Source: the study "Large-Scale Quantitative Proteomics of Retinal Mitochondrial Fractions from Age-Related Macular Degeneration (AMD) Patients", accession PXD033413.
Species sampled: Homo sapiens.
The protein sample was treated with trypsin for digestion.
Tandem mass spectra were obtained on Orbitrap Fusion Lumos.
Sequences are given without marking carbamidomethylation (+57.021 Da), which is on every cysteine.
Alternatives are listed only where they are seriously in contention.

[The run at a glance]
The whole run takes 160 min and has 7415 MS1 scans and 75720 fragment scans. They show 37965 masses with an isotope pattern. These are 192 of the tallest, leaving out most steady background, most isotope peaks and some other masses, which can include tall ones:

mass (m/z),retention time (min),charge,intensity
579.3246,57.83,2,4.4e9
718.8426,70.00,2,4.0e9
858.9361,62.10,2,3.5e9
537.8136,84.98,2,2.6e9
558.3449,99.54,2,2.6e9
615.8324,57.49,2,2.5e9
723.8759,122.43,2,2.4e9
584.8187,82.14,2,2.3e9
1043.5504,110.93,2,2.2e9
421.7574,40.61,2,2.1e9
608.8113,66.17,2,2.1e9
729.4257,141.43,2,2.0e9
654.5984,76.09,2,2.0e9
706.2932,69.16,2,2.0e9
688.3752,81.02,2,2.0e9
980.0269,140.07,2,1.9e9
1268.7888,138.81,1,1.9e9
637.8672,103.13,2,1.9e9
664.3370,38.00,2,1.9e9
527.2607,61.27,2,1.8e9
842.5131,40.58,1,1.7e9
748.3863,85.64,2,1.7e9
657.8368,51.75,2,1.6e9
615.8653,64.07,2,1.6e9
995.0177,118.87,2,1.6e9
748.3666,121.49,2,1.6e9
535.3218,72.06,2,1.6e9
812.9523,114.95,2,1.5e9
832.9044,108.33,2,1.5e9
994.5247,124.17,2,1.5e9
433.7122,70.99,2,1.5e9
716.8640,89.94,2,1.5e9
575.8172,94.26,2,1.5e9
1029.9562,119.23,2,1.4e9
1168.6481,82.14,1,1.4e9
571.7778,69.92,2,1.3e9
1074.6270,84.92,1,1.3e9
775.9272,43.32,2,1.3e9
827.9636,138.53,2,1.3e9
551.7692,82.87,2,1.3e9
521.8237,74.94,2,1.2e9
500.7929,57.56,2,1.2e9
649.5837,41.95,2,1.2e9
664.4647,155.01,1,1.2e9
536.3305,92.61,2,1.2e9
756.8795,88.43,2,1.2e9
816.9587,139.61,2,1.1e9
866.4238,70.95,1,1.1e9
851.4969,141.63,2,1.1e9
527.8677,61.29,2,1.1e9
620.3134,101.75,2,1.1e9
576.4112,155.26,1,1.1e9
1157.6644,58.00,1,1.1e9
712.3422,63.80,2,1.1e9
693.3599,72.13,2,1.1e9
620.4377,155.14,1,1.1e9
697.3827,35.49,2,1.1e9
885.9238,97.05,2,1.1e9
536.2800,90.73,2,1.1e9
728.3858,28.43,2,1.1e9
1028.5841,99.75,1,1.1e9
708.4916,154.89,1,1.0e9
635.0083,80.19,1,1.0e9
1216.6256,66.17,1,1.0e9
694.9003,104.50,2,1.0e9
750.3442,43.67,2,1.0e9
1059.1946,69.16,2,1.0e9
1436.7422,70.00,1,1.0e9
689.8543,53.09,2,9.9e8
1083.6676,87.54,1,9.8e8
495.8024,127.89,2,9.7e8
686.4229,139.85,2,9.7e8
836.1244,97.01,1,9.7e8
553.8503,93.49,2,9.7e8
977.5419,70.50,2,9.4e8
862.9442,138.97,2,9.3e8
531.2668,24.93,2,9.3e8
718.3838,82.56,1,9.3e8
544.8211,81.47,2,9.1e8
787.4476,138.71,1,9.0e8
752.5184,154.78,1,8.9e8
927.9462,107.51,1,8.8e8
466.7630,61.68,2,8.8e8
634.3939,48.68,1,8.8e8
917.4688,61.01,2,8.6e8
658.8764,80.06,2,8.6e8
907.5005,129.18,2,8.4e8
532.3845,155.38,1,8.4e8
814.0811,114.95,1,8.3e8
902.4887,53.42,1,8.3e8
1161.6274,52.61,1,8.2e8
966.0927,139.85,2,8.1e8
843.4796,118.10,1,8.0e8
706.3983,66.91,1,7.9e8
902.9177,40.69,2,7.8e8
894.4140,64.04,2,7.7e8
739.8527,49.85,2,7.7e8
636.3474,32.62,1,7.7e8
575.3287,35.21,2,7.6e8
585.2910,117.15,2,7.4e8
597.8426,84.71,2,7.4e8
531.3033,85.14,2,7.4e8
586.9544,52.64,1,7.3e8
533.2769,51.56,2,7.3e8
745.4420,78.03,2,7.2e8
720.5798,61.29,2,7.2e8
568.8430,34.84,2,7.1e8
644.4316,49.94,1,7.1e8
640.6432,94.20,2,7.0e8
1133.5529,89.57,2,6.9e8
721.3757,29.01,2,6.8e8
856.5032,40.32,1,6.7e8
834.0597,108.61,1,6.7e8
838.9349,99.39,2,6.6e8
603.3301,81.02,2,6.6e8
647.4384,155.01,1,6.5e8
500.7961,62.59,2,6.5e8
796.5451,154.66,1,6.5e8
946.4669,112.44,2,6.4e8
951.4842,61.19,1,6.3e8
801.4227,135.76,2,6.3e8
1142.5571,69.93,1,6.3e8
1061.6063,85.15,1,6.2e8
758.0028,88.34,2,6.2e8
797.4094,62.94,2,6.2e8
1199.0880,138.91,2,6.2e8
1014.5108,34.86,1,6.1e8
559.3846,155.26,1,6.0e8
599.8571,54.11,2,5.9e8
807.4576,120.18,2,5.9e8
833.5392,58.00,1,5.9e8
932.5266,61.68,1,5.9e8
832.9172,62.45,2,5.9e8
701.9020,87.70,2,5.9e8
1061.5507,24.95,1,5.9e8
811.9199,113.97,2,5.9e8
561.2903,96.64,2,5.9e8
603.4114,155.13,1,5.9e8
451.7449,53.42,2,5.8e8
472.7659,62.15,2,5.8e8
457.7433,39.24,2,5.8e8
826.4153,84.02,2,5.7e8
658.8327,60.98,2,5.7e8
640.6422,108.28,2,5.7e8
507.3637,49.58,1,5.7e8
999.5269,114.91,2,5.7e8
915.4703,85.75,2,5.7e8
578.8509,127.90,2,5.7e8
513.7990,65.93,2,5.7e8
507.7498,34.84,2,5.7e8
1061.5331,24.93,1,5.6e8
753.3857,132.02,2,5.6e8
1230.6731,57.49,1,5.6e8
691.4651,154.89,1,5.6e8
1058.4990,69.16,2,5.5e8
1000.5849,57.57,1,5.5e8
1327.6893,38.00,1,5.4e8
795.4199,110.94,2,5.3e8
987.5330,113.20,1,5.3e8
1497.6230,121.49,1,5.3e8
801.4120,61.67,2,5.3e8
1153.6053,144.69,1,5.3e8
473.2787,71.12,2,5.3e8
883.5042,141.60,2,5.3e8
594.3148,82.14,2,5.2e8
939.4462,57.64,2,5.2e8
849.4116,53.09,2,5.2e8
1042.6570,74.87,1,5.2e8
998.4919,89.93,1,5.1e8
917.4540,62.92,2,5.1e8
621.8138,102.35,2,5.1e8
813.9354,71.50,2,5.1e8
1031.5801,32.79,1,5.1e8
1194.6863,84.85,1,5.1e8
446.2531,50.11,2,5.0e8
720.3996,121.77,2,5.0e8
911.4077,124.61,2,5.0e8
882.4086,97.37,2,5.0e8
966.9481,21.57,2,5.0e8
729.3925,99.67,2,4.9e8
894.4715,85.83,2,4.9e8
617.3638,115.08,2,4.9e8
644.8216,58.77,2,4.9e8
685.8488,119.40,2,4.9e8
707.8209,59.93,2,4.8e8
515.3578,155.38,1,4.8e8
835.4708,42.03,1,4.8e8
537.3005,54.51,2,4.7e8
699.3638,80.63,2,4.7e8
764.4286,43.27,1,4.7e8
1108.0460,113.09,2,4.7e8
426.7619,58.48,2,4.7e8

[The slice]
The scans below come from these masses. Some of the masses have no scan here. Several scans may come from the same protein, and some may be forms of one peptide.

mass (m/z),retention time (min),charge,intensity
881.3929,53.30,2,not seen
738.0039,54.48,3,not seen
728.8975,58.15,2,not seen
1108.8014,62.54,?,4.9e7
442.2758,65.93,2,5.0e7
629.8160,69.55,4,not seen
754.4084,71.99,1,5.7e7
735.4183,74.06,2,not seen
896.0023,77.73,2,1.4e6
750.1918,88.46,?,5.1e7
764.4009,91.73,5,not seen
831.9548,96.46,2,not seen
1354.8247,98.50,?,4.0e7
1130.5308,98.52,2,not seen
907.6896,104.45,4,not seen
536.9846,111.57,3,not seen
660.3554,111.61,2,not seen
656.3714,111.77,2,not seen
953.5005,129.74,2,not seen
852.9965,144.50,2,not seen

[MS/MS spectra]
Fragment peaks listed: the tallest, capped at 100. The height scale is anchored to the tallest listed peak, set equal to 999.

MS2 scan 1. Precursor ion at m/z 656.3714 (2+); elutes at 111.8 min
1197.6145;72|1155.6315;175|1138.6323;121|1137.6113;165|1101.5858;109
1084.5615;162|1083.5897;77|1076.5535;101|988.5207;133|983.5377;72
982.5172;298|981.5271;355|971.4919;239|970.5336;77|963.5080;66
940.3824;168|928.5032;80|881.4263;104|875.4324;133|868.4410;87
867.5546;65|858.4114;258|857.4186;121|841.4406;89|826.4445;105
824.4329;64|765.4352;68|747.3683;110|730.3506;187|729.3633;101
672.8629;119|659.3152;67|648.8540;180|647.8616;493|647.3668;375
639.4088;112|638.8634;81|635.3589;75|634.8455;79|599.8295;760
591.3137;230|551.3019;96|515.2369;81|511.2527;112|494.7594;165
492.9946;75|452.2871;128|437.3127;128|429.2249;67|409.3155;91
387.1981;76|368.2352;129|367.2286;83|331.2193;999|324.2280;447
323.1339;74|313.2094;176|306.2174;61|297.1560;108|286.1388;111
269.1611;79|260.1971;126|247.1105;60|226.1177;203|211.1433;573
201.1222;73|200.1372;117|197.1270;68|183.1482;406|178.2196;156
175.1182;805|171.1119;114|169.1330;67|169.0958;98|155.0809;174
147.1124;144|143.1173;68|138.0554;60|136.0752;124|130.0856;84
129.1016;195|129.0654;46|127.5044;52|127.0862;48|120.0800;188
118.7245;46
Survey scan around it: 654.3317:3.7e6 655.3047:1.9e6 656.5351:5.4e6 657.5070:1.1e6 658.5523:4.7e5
Ranked matches:
#1 LPLLQAETDRR, near certain
From: NADH dehydrogenase [ubiquinone] 1 alpha subcomplex subunit 13 (NDUFA13, Q9P0J0)
Marked peaks:
175.1182	y1+
183.1482	a2+
211.1433	b2+
306.2174	b3-H2O+
313.2094	y2-H2O+
324.2280	b3+
331.2193	y2+
409.3155	a4+
429.2249	y3-NH3+
437.3127	b4+
452.2871	PLLQ internal
494.7594	y8++
551.3019	y9++
591.3137	y10-NH3++
599.8295	y10++
647.3668	p-H2O++
647.8616	p-NH3++
659.3152	y5-NH3+
729.3633	y6-H2O+
730.3506	y6-NH3+
747.3683	y6+
857.4186	y7-H2O+
858.4114	y7-NH3+
875.4324	y7+
963.5080	b9-H2O+
971.4919	y8-NH3+
981.5271	b9+
988.5207	y8+
1083.5897	y9-H2O+
1084.5615	y9-NH3+
1101.5858	y9+
1137.6113	b10+

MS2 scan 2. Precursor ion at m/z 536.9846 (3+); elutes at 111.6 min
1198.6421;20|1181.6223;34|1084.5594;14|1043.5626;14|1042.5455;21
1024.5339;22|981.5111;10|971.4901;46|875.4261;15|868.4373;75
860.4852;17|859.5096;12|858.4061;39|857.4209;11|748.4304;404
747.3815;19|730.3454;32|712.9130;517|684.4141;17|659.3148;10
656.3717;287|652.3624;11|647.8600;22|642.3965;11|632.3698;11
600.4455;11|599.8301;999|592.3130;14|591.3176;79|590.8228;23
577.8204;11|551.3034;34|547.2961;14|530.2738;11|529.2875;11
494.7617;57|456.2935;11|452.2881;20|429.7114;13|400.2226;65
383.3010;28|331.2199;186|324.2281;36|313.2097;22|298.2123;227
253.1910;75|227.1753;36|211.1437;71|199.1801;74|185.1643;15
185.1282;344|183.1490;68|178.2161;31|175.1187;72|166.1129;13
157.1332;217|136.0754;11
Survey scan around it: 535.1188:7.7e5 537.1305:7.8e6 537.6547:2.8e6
Compared with scan 1, the neutral mass is about 297.20 Da heavier. The peaks in common include scan 1's y1+, y2+, y7+, y8++, y9++ and y10++.
Ranked matches:
#1 IALLPLLQAETDRR, near certain
From: NADH dehydrogenase [ubiquinone] 1 alpha subcomplex subunit 13 (NDUFA13, Q9P0J0)
Marked peaks:
157.1332	a2+
166.1129	y2++
175.1187	y1+
183.1490	LP-CO internal
185.1282	b2+
199.1801	LL-CO internal
211.1437	LP internal
227.1753	LL internal
298.2123	b3+
313.2097	y2-H2O+
324.2281	LLP internal
331.2199	y2+
452.2881	PLLQ internal
494.7617	y8++
529.2875	y4-H2O+
547.2961	y4+
551.3034	y9++
590.8228	y10-H2O++
591.3176	y10-NH3++
599.8301	y10++
647.8600	y11-NH3++
652.3624	PLLQAE internal
656.3717	y11++
659.3148	y5-NH3+
712.9130	y12++
730.3454	y6-NH3+
748.4304	y13++
857.4209	y7-H2O+
858.4061	y7-NH3+
875.4261	y7+
971.4901	y8-NH3+
1181.6223	y10-NH3+
1198.6421	y10+

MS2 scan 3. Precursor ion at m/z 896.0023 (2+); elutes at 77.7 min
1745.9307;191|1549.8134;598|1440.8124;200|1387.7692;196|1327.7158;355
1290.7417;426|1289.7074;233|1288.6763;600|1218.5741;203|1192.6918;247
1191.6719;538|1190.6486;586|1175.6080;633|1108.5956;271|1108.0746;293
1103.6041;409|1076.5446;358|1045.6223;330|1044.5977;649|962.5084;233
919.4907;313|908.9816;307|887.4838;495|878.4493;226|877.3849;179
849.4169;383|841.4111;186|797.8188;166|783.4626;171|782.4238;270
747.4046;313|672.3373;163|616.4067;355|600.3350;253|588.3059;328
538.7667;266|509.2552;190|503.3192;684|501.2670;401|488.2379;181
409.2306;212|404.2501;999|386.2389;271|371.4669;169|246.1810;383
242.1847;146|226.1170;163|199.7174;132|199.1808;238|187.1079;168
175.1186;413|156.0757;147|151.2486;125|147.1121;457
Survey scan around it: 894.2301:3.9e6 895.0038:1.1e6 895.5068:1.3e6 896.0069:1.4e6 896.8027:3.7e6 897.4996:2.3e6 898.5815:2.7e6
Ranked matches:
#1 KLGSDVFSQNVIVGTVK, near certain
From: Calcium-independent phospholipase A2-gamma (PNPLA8, Q9NP80)
Marked peaks:
147.1121	y1+
242.1847	b2+
246.1810	y2+
386.2389	b4+
404.2501	y4+
501.2670	b5+
503.3192	y5+
538.7667	b10++
588.3059	b11++
600.3350	b6+
616.4067	y6+
747.4046	b7+
887.4838	p-NH3++
962.5084	b9+
1044.5977	y10+
1076.5446	b10+
1175.6080	b11+
1191.6719	y11+
1288.6763	b12+
1290.7417	y12+
1387.7692	b13+
1549.8134	y15+

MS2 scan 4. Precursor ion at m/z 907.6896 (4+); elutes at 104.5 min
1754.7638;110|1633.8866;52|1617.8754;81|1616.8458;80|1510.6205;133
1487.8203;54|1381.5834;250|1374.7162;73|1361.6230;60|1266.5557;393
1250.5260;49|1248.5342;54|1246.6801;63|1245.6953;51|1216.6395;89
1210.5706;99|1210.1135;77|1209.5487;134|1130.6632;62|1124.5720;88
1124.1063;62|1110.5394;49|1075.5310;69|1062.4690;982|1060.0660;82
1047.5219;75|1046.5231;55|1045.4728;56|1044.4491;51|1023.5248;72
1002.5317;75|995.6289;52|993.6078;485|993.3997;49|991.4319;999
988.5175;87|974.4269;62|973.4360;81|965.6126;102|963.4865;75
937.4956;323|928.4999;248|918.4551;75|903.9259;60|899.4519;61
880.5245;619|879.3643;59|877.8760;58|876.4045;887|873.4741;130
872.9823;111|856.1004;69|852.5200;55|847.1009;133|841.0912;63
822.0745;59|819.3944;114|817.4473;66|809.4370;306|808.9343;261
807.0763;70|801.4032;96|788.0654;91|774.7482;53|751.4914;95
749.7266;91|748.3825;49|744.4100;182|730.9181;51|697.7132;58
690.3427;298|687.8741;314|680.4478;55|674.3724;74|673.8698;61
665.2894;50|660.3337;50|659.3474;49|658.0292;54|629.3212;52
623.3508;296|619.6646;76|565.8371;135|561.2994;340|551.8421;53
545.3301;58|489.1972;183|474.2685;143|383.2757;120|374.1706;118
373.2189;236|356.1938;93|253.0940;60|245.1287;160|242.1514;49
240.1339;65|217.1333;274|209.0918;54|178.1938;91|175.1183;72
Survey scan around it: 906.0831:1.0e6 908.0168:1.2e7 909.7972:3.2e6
Ranked matches:
#1 LLRPSLAELHDELEKEPFEDGFAN[+0.9840]GEESTPTR, near certain
From: Solute carrier family 12 member 2 (SLC12A2, P55011)
Marked peaks:
175.1183	y1+
217.1333	PF-CO internal
245.1287	PF internal
253.0940	HD internal
356.1938	y3-NH3+
373.2189	y3+
374.1706	EPF internal
383.2757	b3+
474.2685	y4+
489.1972	PFED internal
561.2994	y5+
565.8371	b10++
623.3508	b11++
680.4478	b6+
687.8741	b12++
690.3427	y6+
744.4100	b13++
749.7266	b19+++
751.4914	b7+
788.0654	b20+++
807.0763	b21+++
808.9343	b14++
809.4370	b14++ 13C
819.3944	y7+
856.1004	b22+++
872.9823	b15++
876.4045	y8+
877.8760	y16++
880.5245	b8+
928.4999	b16-H2O++
937.4956	b16++
965.6126	a9+
973.4360	y9-H2O+
991.4319	y9+
993.6078	b9+
1044.4491	y10-H2O+
1062.4690	y10+
1130.6632	b10+
1209.5487	y11+
1210.1135	b21++
1245.6953	b11+
1248.5342	y12-H2O+
1266.5557	y12+
1374.7162	b12+
1381.5834	y13+
1487.8203	b13+
1510.6205	y14+
1616.8458	b14+
1754.7638	y16+

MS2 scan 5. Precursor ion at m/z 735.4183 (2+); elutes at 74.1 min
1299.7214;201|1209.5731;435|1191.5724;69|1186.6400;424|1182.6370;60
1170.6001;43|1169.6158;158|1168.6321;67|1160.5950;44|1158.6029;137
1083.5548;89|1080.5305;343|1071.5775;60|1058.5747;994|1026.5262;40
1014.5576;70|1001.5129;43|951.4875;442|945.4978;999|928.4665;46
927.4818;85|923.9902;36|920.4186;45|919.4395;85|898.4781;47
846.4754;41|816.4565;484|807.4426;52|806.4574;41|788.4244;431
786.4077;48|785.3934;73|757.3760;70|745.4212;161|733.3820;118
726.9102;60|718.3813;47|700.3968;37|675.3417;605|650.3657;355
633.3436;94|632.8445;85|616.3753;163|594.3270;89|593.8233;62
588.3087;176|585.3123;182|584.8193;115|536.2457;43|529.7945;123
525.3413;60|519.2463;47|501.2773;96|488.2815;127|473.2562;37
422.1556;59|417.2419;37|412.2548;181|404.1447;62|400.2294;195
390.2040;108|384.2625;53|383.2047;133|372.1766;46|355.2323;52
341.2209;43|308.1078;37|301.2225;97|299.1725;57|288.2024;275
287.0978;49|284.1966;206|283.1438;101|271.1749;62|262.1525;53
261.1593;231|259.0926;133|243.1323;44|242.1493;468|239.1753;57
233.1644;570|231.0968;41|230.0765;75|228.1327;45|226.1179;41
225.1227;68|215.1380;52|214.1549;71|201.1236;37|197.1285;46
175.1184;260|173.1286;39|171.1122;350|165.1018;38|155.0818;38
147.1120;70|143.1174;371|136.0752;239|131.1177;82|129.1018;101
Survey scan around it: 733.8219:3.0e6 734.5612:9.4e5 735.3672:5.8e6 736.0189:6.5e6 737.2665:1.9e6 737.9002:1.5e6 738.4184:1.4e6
Ranked matches:
#1 AVLQIEAEKAELR, near certain
From: NADH dehydrogenase [ubiquinone] 1 beta subcomplex subunit 5, mitochondrial (NDUFB5, O43674)
Marked peaks:
143.1174	a2+
171.1122	b2+
175.1184	y1+
214.1549	LQ-CO internal
215.1380	IE-CO internal
225.1227	IE-H2O internal
242.1493	LQ internal
243.1323	IE internal
271.1749	y2-NH3+
284.1966	b3+
288.2024	y2+
355.2323	LQI internal
384.2625	a4+
412.2548	b4+
417.2419	y3+
473.2562	y8++
488.2815	y4+
525.3413	b5+
529.7945	y9++
584.8193	y10-H2O++
585.3123	y10-NH3++
593.8233	y10++
594.3270	y10++ 13C
616.3753	y5+
650.3657	y11++
726.9102	p-NH3++
745.4212	y6+
816.4565	y7+
927.4818	y8-H2O+
928.4665	y8-NH3+
945.4978	y8+
1058.5747	y9+
1168.6321	y10-H2O+
1169.6158	y10-NH3+
1182.6370	b11+
1186.6400	y10+
1299.7214	y11+

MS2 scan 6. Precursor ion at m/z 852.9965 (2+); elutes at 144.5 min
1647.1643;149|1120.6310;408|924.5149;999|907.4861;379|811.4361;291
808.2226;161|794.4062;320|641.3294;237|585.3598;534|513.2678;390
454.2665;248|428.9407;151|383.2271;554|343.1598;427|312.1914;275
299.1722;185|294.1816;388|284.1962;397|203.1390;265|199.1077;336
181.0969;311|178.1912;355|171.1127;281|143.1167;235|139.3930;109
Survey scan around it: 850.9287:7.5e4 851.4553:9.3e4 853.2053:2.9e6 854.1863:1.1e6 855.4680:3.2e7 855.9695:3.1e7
Ranked matches:
#1 AVINDIANLPVPTIAAI, very likely
From: Methylglutaconyl-CoA hydratase, mitochondrial (AUH, Q13825)
Marked peaks:
143.1167	a2+
171.1127	b2+
181.0969	PT-H2O internal
199.1077	PT internal
203.1390	y2+
284.1962	b3+
294.1816	PVP internal
299.1722	IAN internal
312.1914	PTI internal
343.1598	IND internal
383.2271	PTIA internal
454.2665	PTIAA internal
513.2678	b5+
585.3598	y6+
794.4062	b8-NH3+
811.4361	b8+
907.4861	b9-NH3+
924.5149	b9+
1120.6310	b11+

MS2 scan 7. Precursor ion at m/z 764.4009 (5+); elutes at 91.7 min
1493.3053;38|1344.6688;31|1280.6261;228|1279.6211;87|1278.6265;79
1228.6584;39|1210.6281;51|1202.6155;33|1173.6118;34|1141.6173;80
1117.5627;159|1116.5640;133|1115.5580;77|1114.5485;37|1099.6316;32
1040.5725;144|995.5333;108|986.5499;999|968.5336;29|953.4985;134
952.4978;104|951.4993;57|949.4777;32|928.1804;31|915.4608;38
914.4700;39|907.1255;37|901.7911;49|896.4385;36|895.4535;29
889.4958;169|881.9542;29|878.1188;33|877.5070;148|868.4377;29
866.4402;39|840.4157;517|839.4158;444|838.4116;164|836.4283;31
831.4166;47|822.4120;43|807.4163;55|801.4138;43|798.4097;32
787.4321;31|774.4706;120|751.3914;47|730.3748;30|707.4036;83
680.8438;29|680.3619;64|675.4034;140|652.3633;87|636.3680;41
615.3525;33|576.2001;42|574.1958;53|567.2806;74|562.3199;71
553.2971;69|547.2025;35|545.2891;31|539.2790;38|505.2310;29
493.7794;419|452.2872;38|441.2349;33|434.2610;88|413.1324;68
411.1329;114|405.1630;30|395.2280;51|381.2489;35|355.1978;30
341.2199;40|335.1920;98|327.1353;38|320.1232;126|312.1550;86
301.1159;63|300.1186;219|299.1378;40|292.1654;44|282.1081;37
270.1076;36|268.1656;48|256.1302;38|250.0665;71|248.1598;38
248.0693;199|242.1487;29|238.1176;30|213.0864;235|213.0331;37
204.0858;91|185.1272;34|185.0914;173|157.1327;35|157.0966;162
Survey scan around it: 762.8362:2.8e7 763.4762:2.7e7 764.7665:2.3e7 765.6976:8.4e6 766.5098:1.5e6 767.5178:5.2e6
Ranked matches:
#1 SPDPGILAYKPGSESVHTVDKPTSPSAIPDVLQVSTK, very likely
From: Calcium-independent phospholipase A2-gamma (PNPLA8, Q9NP80)
Marked peaks:
157.0966	a2+
185.0914	b2+
238.1176	PSA-H2O internal
248.1598	y2+
256.1302	PSA internal
268.1656	PGI internal
270.1076	DPG internal
282.1081	b3-H2O+
300.1186	b3+
312.1550	PDV internal
335.1920	y3+
341.2199	VLQ internal
381.2489	PGIL internal
434.2610	y4+
452.2872	PGILA internal
493.7794	y9++
539.2790	a6+
545.2891	y5-NH3+
553.2971	PDVLQ internal
562.3199	y5+
567.2806	b6+
615.3525	PGILAY internal
652.3633	a7+
675.4034	y6+
680.3619	b7+
751.3914	b8+
774.4706	y7+
868.4377	b17++
889.4958	y8+
896.4385	b9-H2O+
907.1255	b27+++
914.4700	b9+
968.5336	y9-H2O+
986.5499	y9+
1099.6316	y10+
Likely interfering peptide: SCYYLPCFVTSK (2+), giving b2+ 248.0693, b3+ 411.1329, b4+ 574.1958, y7+ 838.4116, y8+ 951.4993

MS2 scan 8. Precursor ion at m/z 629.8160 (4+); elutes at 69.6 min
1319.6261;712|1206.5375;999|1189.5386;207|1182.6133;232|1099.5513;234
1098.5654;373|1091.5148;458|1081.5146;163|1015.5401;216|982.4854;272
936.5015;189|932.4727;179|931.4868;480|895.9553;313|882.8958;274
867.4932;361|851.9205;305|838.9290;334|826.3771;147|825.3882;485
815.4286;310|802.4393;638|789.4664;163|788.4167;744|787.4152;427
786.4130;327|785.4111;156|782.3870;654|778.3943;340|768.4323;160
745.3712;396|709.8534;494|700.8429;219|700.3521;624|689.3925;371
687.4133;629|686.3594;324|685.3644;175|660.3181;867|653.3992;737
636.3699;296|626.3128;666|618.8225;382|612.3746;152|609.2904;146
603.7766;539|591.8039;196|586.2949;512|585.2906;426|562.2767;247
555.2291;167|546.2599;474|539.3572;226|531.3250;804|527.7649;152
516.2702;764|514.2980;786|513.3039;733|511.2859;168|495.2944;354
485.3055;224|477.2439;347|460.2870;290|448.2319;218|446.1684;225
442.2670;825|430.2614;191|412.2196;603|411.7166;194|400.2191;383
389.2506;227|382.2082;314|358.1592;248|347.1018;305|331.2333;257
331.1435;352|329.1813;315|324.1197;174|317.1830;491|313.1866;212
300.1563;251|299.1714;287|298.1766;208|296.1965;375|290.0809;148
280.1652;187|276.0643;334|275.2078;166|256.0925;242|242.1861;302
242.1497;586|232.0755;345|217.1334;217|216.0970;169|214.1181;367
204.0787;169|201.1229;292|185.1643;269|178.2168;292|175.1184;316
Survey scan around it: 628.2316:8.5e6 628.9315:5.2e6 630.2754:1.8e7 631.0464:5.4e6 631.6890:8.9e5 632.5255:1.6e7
Ranked matches:
#1 KIPSLNVDCAVLDCEDGVAANKK, near certain
From: Citramalyl-CoA lyase, mitochondrial (CLYBL, Q8N0X4)
Marked peaks:
242.1497	VAA internal
242.1861	b2+
275.2078	y2+
280.1652	IPS-H2O internal
298.1766	IPS internal
299.1714	GVAA internal
331.1435	CAV internal
347.1018	DCA internal
389.2506	y3+
412.2196	PSLN internal
446.1684	VDCA internal
460.2870	y4+
511.2859	PSLNV internal
514.2980	y5-NH3+
531.3250	y5+
539.3572	b5+
546.2599	y10++
603.7766	y11++
626.3128	PSLNVD internal
636.3699	b6-NH3+
653.3992	b6+
660.3181	y12++
687.4133	y7+
700.8429	y13-H2O++
709.8534	y13++
745.3712	y14++
785.4111	y8-NH3+
802.4393	y8+
825.3882	y15++
867.4932	b8+
882.8958	y16++
931.4868	y9+
1091.5148	y10+
1098.5654	b10+
1206.5375	y11+
1319.6261	y12+

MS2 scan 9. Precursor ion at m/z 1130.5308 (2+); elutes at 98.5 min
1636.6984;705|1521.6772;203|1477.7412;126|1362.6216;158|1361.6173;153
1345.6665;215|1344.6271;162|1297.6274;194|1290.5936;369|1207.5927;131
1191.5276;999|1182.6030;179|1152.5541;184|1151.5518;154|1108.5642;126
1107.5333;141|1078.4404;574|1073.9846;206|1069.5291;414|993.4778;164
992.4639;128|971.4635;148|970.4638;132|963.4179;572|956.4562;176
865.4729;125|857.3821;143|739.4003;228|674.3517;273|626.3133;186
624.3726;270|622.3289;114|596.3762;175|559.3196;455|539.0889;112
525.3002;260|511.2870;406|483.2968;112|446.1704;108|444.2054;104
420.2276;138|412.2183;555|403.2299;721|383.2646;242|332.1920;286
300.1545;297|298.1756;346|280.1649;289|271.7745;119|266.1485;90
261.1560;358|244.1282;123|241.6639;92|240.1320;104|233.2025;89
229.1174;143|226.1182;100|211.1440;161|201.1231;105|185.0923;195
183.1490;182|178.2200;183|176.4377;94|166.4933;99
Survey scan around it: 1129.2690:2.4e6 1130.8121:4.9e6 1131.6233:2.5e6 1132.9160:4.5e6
Ranked matches:
#1 IPSLNVDCAVLDCEDGVAANK, near certain
From: Citramalyl-CoA lyase, mitochondrial (CLYBL, Q8N0X4)
Marked peaks:
183.1490	a2+
185.0923	PS internal
201.1231	SL internal
211.1440	b2+
244.1282	y2-NH3+
261.1560	y2+
280.1649	b3-H2O+
298.1756	b3+
332.1920	y3+
403.2299	y4+
412.2183	PSLN internal
446.1704	VDCA internal
511.2870	PSLNV internal
525.3002	b5+
559.3196	y6+
596.3762	a6+
624.3726	b6+
626.3133	PSLNVD internal
674.3517	y7+
739.4003	b7+
963.4179	y9+
970.4638	b9+
971.4635	b9+ 13C
1069.5291	b10+
1073.9846	y20++
1078.4404	y10+
1182.6030	b11+
1191.5276	y11+
1290.5936	y12+
1297.6274	b12+
1344.6271	y13-NH3+
1361.6173	y13+
1362.6216	y13+ 13C
1521.6772	y14+
1636.6984	y15+
Likely interfering peptide: DLALSEGDIHTLGCGVAQCLK (2+), giving b2+ 229.1174, b3+ 300.1545, y3+ 420.2276, y9+ 992.4639, b11+ 1152.5541

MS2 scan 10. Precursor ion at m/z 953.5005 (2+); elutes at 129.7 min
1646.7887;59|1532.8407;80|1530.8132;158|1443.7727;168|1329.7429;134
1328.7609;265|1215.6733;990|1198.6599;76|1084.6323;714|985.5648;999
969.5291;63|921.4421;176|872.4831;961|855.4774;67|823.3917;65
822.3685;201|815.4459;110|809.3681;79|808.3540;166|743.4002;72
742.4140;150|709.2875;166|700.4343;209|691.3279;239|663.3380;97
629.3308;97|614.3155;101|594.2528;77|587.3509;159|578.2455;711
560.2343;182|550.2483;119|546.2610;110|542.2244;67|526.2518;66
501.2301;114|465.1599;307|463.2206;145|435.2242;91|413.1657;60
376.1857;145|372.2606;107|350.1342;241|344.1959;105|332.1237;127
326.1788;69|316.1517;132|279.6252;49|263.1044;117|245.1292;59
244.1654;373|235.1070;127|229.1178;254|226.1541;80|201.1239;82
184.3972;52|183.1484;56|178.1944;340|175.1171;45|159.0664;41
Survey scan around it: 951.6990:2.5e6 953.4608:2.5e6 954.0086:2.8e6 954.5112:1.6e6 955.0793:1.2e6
Ranked matches:
#1 IDFSDIMVLGDINTKPK, near certain
From: Solute carrier family 12 member 2 (SLC12A2, P55011)
Marked peaks:
201.1239	a2+
226.1541	y2-H2O+
229.1178	b2+
235.1070	FS internal
244.1654	y2+
245.1292	IM internal
263.1044	DF internal
316.1517	SDI internal
332.1237	DFS-H2O internal
350.1342	DFS internal
372.2606	y3+
376.1857	b3+
435.2242	a4+
463.2206	b4+
465.1599	DFSD internal
550.2483	a5+
560.2343	b5-H2O+
578.2455	b5+
587.3509	y5+
663.3380	a6+
691.3279	b6+
700.4343	y6+
822.3685	b7+
872.4831	y8+
921.4421	b8+
985.5648	y9+
1084.6323	y10+
1215.6733	y11+
1328.7609	y12+
1443.7727	y13+
1530.8132	y14+

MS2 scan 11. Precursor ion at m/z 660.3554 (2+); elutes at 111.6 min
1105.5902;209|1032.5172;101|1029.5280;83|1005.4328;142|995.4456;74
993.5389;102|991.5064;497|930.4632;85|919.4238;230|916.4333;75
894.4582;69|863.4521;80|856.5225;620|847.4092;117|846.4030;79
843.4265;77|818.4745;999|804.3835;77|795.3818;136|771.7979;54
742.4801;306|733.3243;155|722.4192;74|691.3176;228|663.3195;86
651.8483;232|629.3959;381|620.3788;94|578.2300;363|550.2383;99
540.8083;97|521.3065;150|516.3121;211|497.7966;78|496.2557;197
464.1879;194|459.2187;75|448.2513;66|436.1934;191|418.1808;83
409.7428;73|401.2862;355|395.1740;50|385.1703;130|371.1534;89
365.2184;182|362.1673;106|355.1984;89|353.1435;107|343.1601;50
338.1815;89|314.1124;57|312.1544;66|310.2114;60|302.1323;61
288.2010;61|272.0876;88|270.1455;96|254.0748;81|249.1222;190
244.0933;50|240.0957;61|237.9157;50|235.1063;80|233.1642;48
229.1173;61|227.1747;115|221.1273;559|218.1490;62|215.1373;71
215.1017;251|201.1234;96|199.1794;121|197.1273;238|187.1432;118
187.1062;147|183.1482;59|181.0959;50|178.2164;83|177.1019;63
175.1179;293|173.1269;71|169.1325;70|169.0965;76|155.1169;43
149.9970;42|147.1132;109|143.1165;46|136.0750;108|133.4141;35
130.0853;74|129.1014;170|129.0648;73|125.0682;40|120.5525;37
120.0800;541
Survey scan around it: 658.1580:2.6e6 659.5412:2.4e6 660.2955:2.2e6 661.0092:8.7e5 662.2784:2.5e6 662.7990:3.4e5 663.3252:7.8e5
Ranked matches:
#1 [-17.0265]-QQSHNILDLLR, near certain
From: Organic cation/carnitine transporter 2 (SLC22A5, O76082)
Marked peaks:
175.1179	y1+
240.0957	b2+
288.2010	y2+
401.2862	y3+
436.1934	a4+
464.1879	b4+
516.3121	y4+
540.8083	y9++
550.2383	a5+
578.2300	b5+
629.3959	y5+
651.8483	p-NH3++
663.3195	a6+
691.3176	b6+
742.4801	y6+
856.5225	y7+
919.4238	b8+
1032.5172	b9+

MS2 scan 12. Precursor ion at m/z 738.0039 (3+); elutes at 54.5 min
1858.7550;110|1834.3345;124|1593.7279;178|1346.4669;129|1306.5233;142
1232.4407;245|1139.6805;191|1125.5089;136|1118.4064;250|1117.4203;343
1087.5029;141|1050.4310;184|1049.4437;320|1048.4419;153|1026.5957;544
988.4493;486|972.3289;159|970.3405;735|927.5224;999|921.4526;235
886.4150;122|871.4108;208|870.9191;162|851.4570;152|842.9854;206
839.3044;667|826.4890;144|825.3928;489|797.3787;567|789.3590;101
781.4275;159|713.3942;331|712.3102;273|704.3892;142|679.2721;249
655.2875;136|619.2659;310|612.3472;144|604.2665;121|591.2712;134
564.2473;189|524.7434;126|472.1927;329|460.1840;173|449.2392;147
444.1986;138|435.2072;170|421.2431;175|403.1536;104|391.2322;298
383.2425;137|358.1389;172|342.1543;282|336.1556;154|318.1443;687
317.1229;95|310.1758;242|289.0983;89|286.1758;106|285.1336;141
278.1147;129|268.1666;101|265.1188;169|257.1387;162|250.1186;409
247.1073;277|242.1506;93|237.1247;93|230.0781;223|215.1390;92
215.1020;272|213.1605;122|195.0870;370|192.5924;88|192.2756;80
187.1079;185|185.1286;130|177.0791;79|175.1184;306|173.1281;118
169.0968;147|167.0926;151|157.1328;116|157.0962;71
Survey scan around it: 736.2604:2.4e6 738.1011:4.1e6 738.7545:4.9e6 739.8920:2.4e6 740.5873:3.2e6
Ranked matches:
#1 NYGHFPGINSHYLGGCQYK, near certain
From: Calcium-independent phospholipase A2-gamma (PNPLA8, Q9NP80)
Marked peaks:
250.1186	a2+
268.1666	PGI internal
278.1147	b2+
310.1758	y2+
317.1229	b3-H2O+
342.1543	GHF internal
435.2072	b8-NH3++
444.1986	a4+
472.1927	b4+
591.2712	a5+
604.2665	b11-NH3++
619.2659	b5+
655.2875	y5+
712.3102	y6+
797.3787	y14++
825.3928	y7+
870.9191	y15++
886.4150	b8+
988.4493	y8+
1087.5029	b10+
1125.5089	y9+
1593.7279	y14+
Likely interfering peptide: YTALVTLTTQHVK (2+), giving b2+ 265.1188, b3+ 336.1556, y3+ 383.2425, b4+ 449.2392, y5+ 612.3472, y6+ 713.3942, y8+ 927.5224, y9+ 1026.5957, y10+ 1139.6805

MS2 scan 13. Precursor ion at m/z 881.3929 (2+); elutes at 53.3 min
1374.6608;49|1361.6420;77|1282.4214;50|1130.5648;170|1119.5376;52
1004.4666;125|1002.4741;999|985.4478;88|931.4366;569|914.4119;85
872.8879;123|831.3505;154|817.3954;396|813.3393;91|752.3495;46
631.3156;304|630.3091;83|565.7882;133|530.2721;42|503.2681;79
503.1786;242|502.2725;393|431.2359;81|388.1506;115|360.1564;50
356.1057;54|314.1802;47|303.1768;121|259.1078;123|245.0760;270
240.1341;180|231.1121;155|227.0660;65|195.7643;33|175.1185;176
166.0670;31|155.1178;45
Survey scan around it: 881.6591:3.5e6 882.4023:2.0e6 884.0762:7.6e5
Ranked matches:
#1 [-17.0265]-QFEDEKANWEAQQR, near certain
From: Septin-7 (SEPTIN7, Q16181)
Marked peaks:
175.1185	y1+
227.0660	ED-H2O internal
231.1121	a2+
245.0760	ED internal
259.1078	b2+
303.1768	y2+
314.1802	KAN internal
360.1564	a3+
388.1506	b3+
431.2359	y3+
502.2725	y4+
503.1786	b4+
565.7882	y9++
630.3091	y10++
631.3156	y5+
752.3495	y12++
813.3393	b7-H2O+
817.3954	y6+
831.3505	b7+
872.8879	p-NH3++
914.4119	y7-NH3+
931.4366	y7+
985.4478	y8-NH3+
1002.4741	y8+
1130.5648	y9+

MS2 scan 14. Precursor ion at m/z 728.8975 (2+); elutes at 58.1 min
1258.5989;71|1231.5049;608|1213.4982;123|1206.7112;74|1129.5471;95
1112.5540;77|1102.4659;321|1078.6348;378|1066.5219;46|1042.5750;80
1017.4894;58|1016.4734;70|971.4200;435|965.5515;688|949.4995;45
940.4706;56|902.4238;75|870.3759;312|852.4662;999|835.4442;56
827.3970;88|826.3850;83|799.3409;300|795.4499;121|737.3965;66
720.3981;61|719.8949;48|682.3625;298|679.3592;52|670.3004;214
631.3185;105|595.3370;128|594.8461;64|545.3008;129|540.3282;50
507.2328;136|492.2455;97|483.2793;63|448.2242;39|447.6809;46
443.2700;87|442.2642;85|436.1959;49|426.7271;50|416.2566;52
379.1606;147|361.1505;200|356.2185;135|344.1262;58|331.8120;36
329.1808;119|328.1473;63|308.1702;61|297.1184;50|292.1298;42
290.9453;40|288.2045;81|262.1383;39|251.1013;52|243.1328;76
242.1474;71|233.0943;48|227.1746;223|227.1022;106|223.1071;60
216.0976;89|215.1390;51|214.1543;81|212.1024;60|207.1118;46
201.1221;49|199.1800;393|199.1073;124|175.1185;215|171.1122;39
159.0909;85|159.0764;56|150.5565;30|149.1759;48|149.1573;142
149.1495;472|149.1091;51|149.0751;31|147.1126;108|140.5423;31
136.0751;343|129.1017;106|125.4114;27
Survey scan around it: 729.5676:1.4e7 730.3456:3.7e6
Ranked matches:
#1 YSQLLGLHEQLR, near certain
From: Sorting nexin-17 (SNX17, Q15036)
Marked peaks:
136.0751	imm(Y)
175.1185	y1+
223.1071	a2+
233.0943	b2-H2O+
251.1013	b2+
288.2045	y2+
308.1702	GLH internal
329.1808	SQL internal
361.1505	b3-H2O+
379.1606	b3+
416.2566	y3+
442.2642	SQLL internal
483.2793	y8++
492.2455	b4+
545.3008	y4+
594.8461	y10-H2O++
595.3370	y10-NH3++
682.3625	y5+
719.8949	p-H2O++
720.3981	p-H2O++ 13C
795.4499	y6+
835.4442	y7-NH3+
852.4662	y7+
965.5515	y8+
1078.6348	y9+
Likely interfering peptide: LIEMTAEYACTR (2+), giving b2+ 227.1746, b3+ 356.2185, y3+ 436.1959, y4+ 507.2328, y5+ 670.3004, y6+ 799.3409, y7+ 870.3759, y8+ 971.4200, y9+ 1102.4659, y10+ 1231.5049

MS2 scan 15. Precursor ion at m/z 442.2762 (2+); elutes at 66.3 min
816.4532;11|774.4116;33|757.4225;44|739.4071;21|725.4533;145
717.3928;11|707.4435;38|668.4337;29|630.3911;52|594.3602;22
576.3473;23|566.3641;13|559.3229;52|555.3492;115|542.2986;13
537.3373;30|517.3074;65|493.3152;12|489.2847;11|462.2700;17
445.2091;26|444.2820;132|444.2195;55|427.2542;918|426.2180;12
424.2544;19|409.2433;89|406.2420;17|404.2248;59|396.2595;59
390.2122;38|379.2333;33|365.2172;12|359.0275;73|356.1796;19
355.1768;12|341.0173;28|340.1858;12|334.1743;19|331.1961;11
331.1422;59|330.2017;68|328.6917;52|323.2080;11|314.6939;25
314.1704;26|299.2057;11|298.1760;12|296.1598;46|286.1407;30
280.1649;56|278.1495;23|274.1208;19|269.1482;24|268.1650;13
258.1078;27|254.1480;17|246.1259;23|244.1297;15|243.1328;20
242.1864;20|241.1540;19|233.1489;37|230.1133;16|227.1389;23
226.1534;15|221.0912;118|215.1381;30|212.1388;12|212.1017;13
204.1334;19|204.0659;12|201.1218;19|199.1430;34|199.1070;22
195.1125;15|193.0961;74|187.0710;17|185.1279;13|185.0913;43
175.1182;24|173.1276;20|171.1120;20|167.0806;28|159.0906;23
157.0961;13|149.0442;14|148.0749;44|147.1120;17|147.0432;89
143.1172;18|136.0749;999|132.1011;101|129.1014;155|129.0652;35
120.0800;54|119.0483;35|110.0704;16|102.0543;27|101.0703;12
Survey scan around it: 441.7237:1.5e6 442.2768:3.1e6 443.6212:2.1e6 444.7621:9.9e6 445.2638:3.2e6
Ranked matches:
#1 KLGPQRGK, very likely
From: FOXL2 neighbor protein (FOXL2NB, Q6ZUU3)
Marked peaks:
101.0703	imm(Q)
129.1014	y1-H2O+
147.1120	y1+
204.1334	y2+
242.1864	b2+
254.1480	b5-NH3++
299.2057	b3+
379.2333	b4-NH3+
396.2595	b4+

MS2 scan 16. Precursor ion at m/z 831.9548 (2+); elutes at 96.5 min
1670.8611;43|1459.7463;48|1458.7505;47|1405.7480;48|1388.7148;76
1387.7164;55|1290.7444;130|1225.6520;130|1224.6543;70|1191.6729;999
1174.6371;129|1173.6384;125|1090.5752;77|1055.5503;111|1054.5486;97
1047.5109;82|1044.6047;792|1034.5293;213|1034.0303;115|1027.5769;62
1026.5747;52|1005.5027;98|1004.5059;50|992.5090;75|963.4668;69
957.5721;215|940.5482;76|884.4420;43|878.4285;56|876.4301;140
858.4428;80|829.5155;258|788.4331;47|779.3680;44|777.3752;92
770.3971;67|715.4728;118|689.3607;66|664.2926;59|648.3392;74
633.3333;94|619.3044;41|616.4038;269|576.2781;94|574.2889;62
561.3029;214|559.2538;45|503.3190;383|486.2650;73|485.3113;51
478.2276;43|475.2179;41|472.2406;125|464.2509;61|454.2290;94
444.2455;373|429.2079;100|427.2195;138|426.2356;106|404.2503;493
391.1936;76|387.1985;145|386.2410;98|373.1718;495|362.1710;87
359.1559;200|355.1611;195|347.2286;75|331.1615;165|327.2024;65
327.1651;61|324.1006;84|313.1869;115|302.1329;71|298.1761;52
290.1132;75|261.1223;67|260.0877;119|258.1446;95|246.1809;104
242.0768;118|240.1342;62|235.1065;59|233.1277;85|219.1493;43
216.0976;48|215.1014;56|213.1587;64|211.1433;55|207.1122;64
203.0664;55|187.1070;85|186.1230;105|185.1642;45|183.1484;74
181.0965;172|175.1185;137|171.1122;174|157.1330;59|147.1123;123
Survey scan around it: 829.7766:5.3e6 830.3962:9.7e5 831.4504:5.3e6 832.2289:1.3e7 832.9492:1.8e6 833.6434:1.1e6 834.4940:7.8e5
Against scan 3, this peptide measures about 128.10 Da lighter. Recurring here: scan 3's y1+, y2+, y4+, y5+, y6+, y10+, y11+ and y12+. Shifted by that mass: that scan's b4+ to 258.1446 (b3+ here), b5+ to 373.1718 (b4+ here), b6+ to 472.2406 (b5+ here), b7+ to 619.3044 (b6+ here), b11+ to 1047.5109 (b10+ here).
Ranked matches:
#1 LGSDVFSQNVIVGTVK, near certain
From: Calcium-independent phospholipase A2-gamma (PNPLA8, Q9NP80)
Marked peaks:
147.1123	y1+
171.1122	b2+
185.1642	VI-CO internal
187.1070	DV-CO internal
203.0664	SD internal
207.1122	FS-CO internal
213.1587	VI internal
215.1014	DV internal
216.0976	SQ internal
235.1065	FS internal
240.1342	b3-H2O+
242.0768	GSD-H2O internal
246.1809	y2+
258.1446	b3+
260.0877	GSD internal
302.1329	SDV internal
327.2024	NVI internal
347.2286	y3+
355.1611	b4-H2O+
359.1559	GSDV internal
362.1710	DVF internal
373.1718	b4+
386.2410	y4-H2O+
404.2503	y4+
429.2079	SQNV internal
444.2455	a5+
454.2290	b5-H2O+
472.2406	b5+
485.3113	y5-H2O+
503.3190	y5+
616.4038	y6+
619.3044	b6+
715.4728	y7+
829.5155	y8+
940.5482	y9-NH3+
957.5721	y9+
1027.5769	y10-NH3+
1044.6047	y10+
1047.5109	b10+
1174.6371	y11-NH3+
1191.6729	y11+
1290.7444	y12+

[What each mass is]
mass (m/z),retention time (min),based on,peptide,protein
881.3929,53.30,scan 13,[-17.0265]-QFEDEKANWEAQQR,SEPTIN7
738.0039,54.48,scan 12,NYGHFPGINSHYLGGCQYK,PNPLA8
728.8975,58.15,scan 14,YSQLLGLHEQLR,SNX17
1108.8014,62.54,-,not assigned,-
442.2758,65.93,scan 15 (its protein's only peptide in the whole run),KLGPQRGK,FOXL2NB (rests on one peptide)
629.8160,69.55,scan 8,KIPSLNVDCAVLDCEDGVAANKK,CLYBL
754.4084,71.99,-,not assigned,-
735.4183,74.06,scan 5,AVLQIEAEKAELR,NDUFB5
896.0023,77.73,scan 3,KLGSDVFSQNVIVGTVK,PNPLA8
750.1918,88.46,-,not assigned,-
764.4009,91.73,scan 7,SPDPGILAYKPGSESVHTVDKPTSPSAIPDVLQVSTK,PNPLA8
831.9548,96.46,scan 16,LGSDVFSQNVIVGTVK,PNPLA8
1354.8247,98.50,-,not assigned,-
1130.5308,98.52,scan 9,IPSLNVDCAVLDCEDGVAANK,CLYBL
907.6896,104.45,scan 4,LLRPSLAELHDELEKEPFEDGFAN[+0.9840]GEESTPTR,SLC12A2
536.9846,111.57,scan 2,IALLPLLQAETDRR,NDUFA13
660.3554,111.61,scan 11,[-17.0265]-QQSHNILDLLR,SLC22A5
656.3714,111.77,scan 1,LPLLQAETDRR,NDUFA13
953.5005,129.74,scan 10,IDFSDIMVLGDINTKPK,SLC12A2
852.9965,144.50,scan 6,AVINDIANLPVPTIAAI,AUH

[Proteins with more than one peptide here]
- Scans 1 and 2: 2 peptides of NADH dehydrogenase [ubiquinone] 1 alpha subcomplex subunit 13 (NDUFA13, Q9P0J0). These scans cover residues 69-82 of its 144 residues.
- Scans 3, 7, 12 and 16: 4 peptides of Calcium-independent phospholipase A2-gamma (PNPLA8, Q9NP80). These scans cover residues 248-284, 508-524 and 582-600 of its 782 residues.
- Scans 4 and 10: 2 peptides of Solute carrier family 12 member 2 (SLC12A2, P55011). These scans cover residues 238-269 and 1081-1097 of its 1212 residues.
- Scans 8 and 9: 2 peptides of Citramalyl-CoA lyase, mitochondrial (CLYBL, Q8N0X4). These scans cover residues 61-83 of its 340 residues.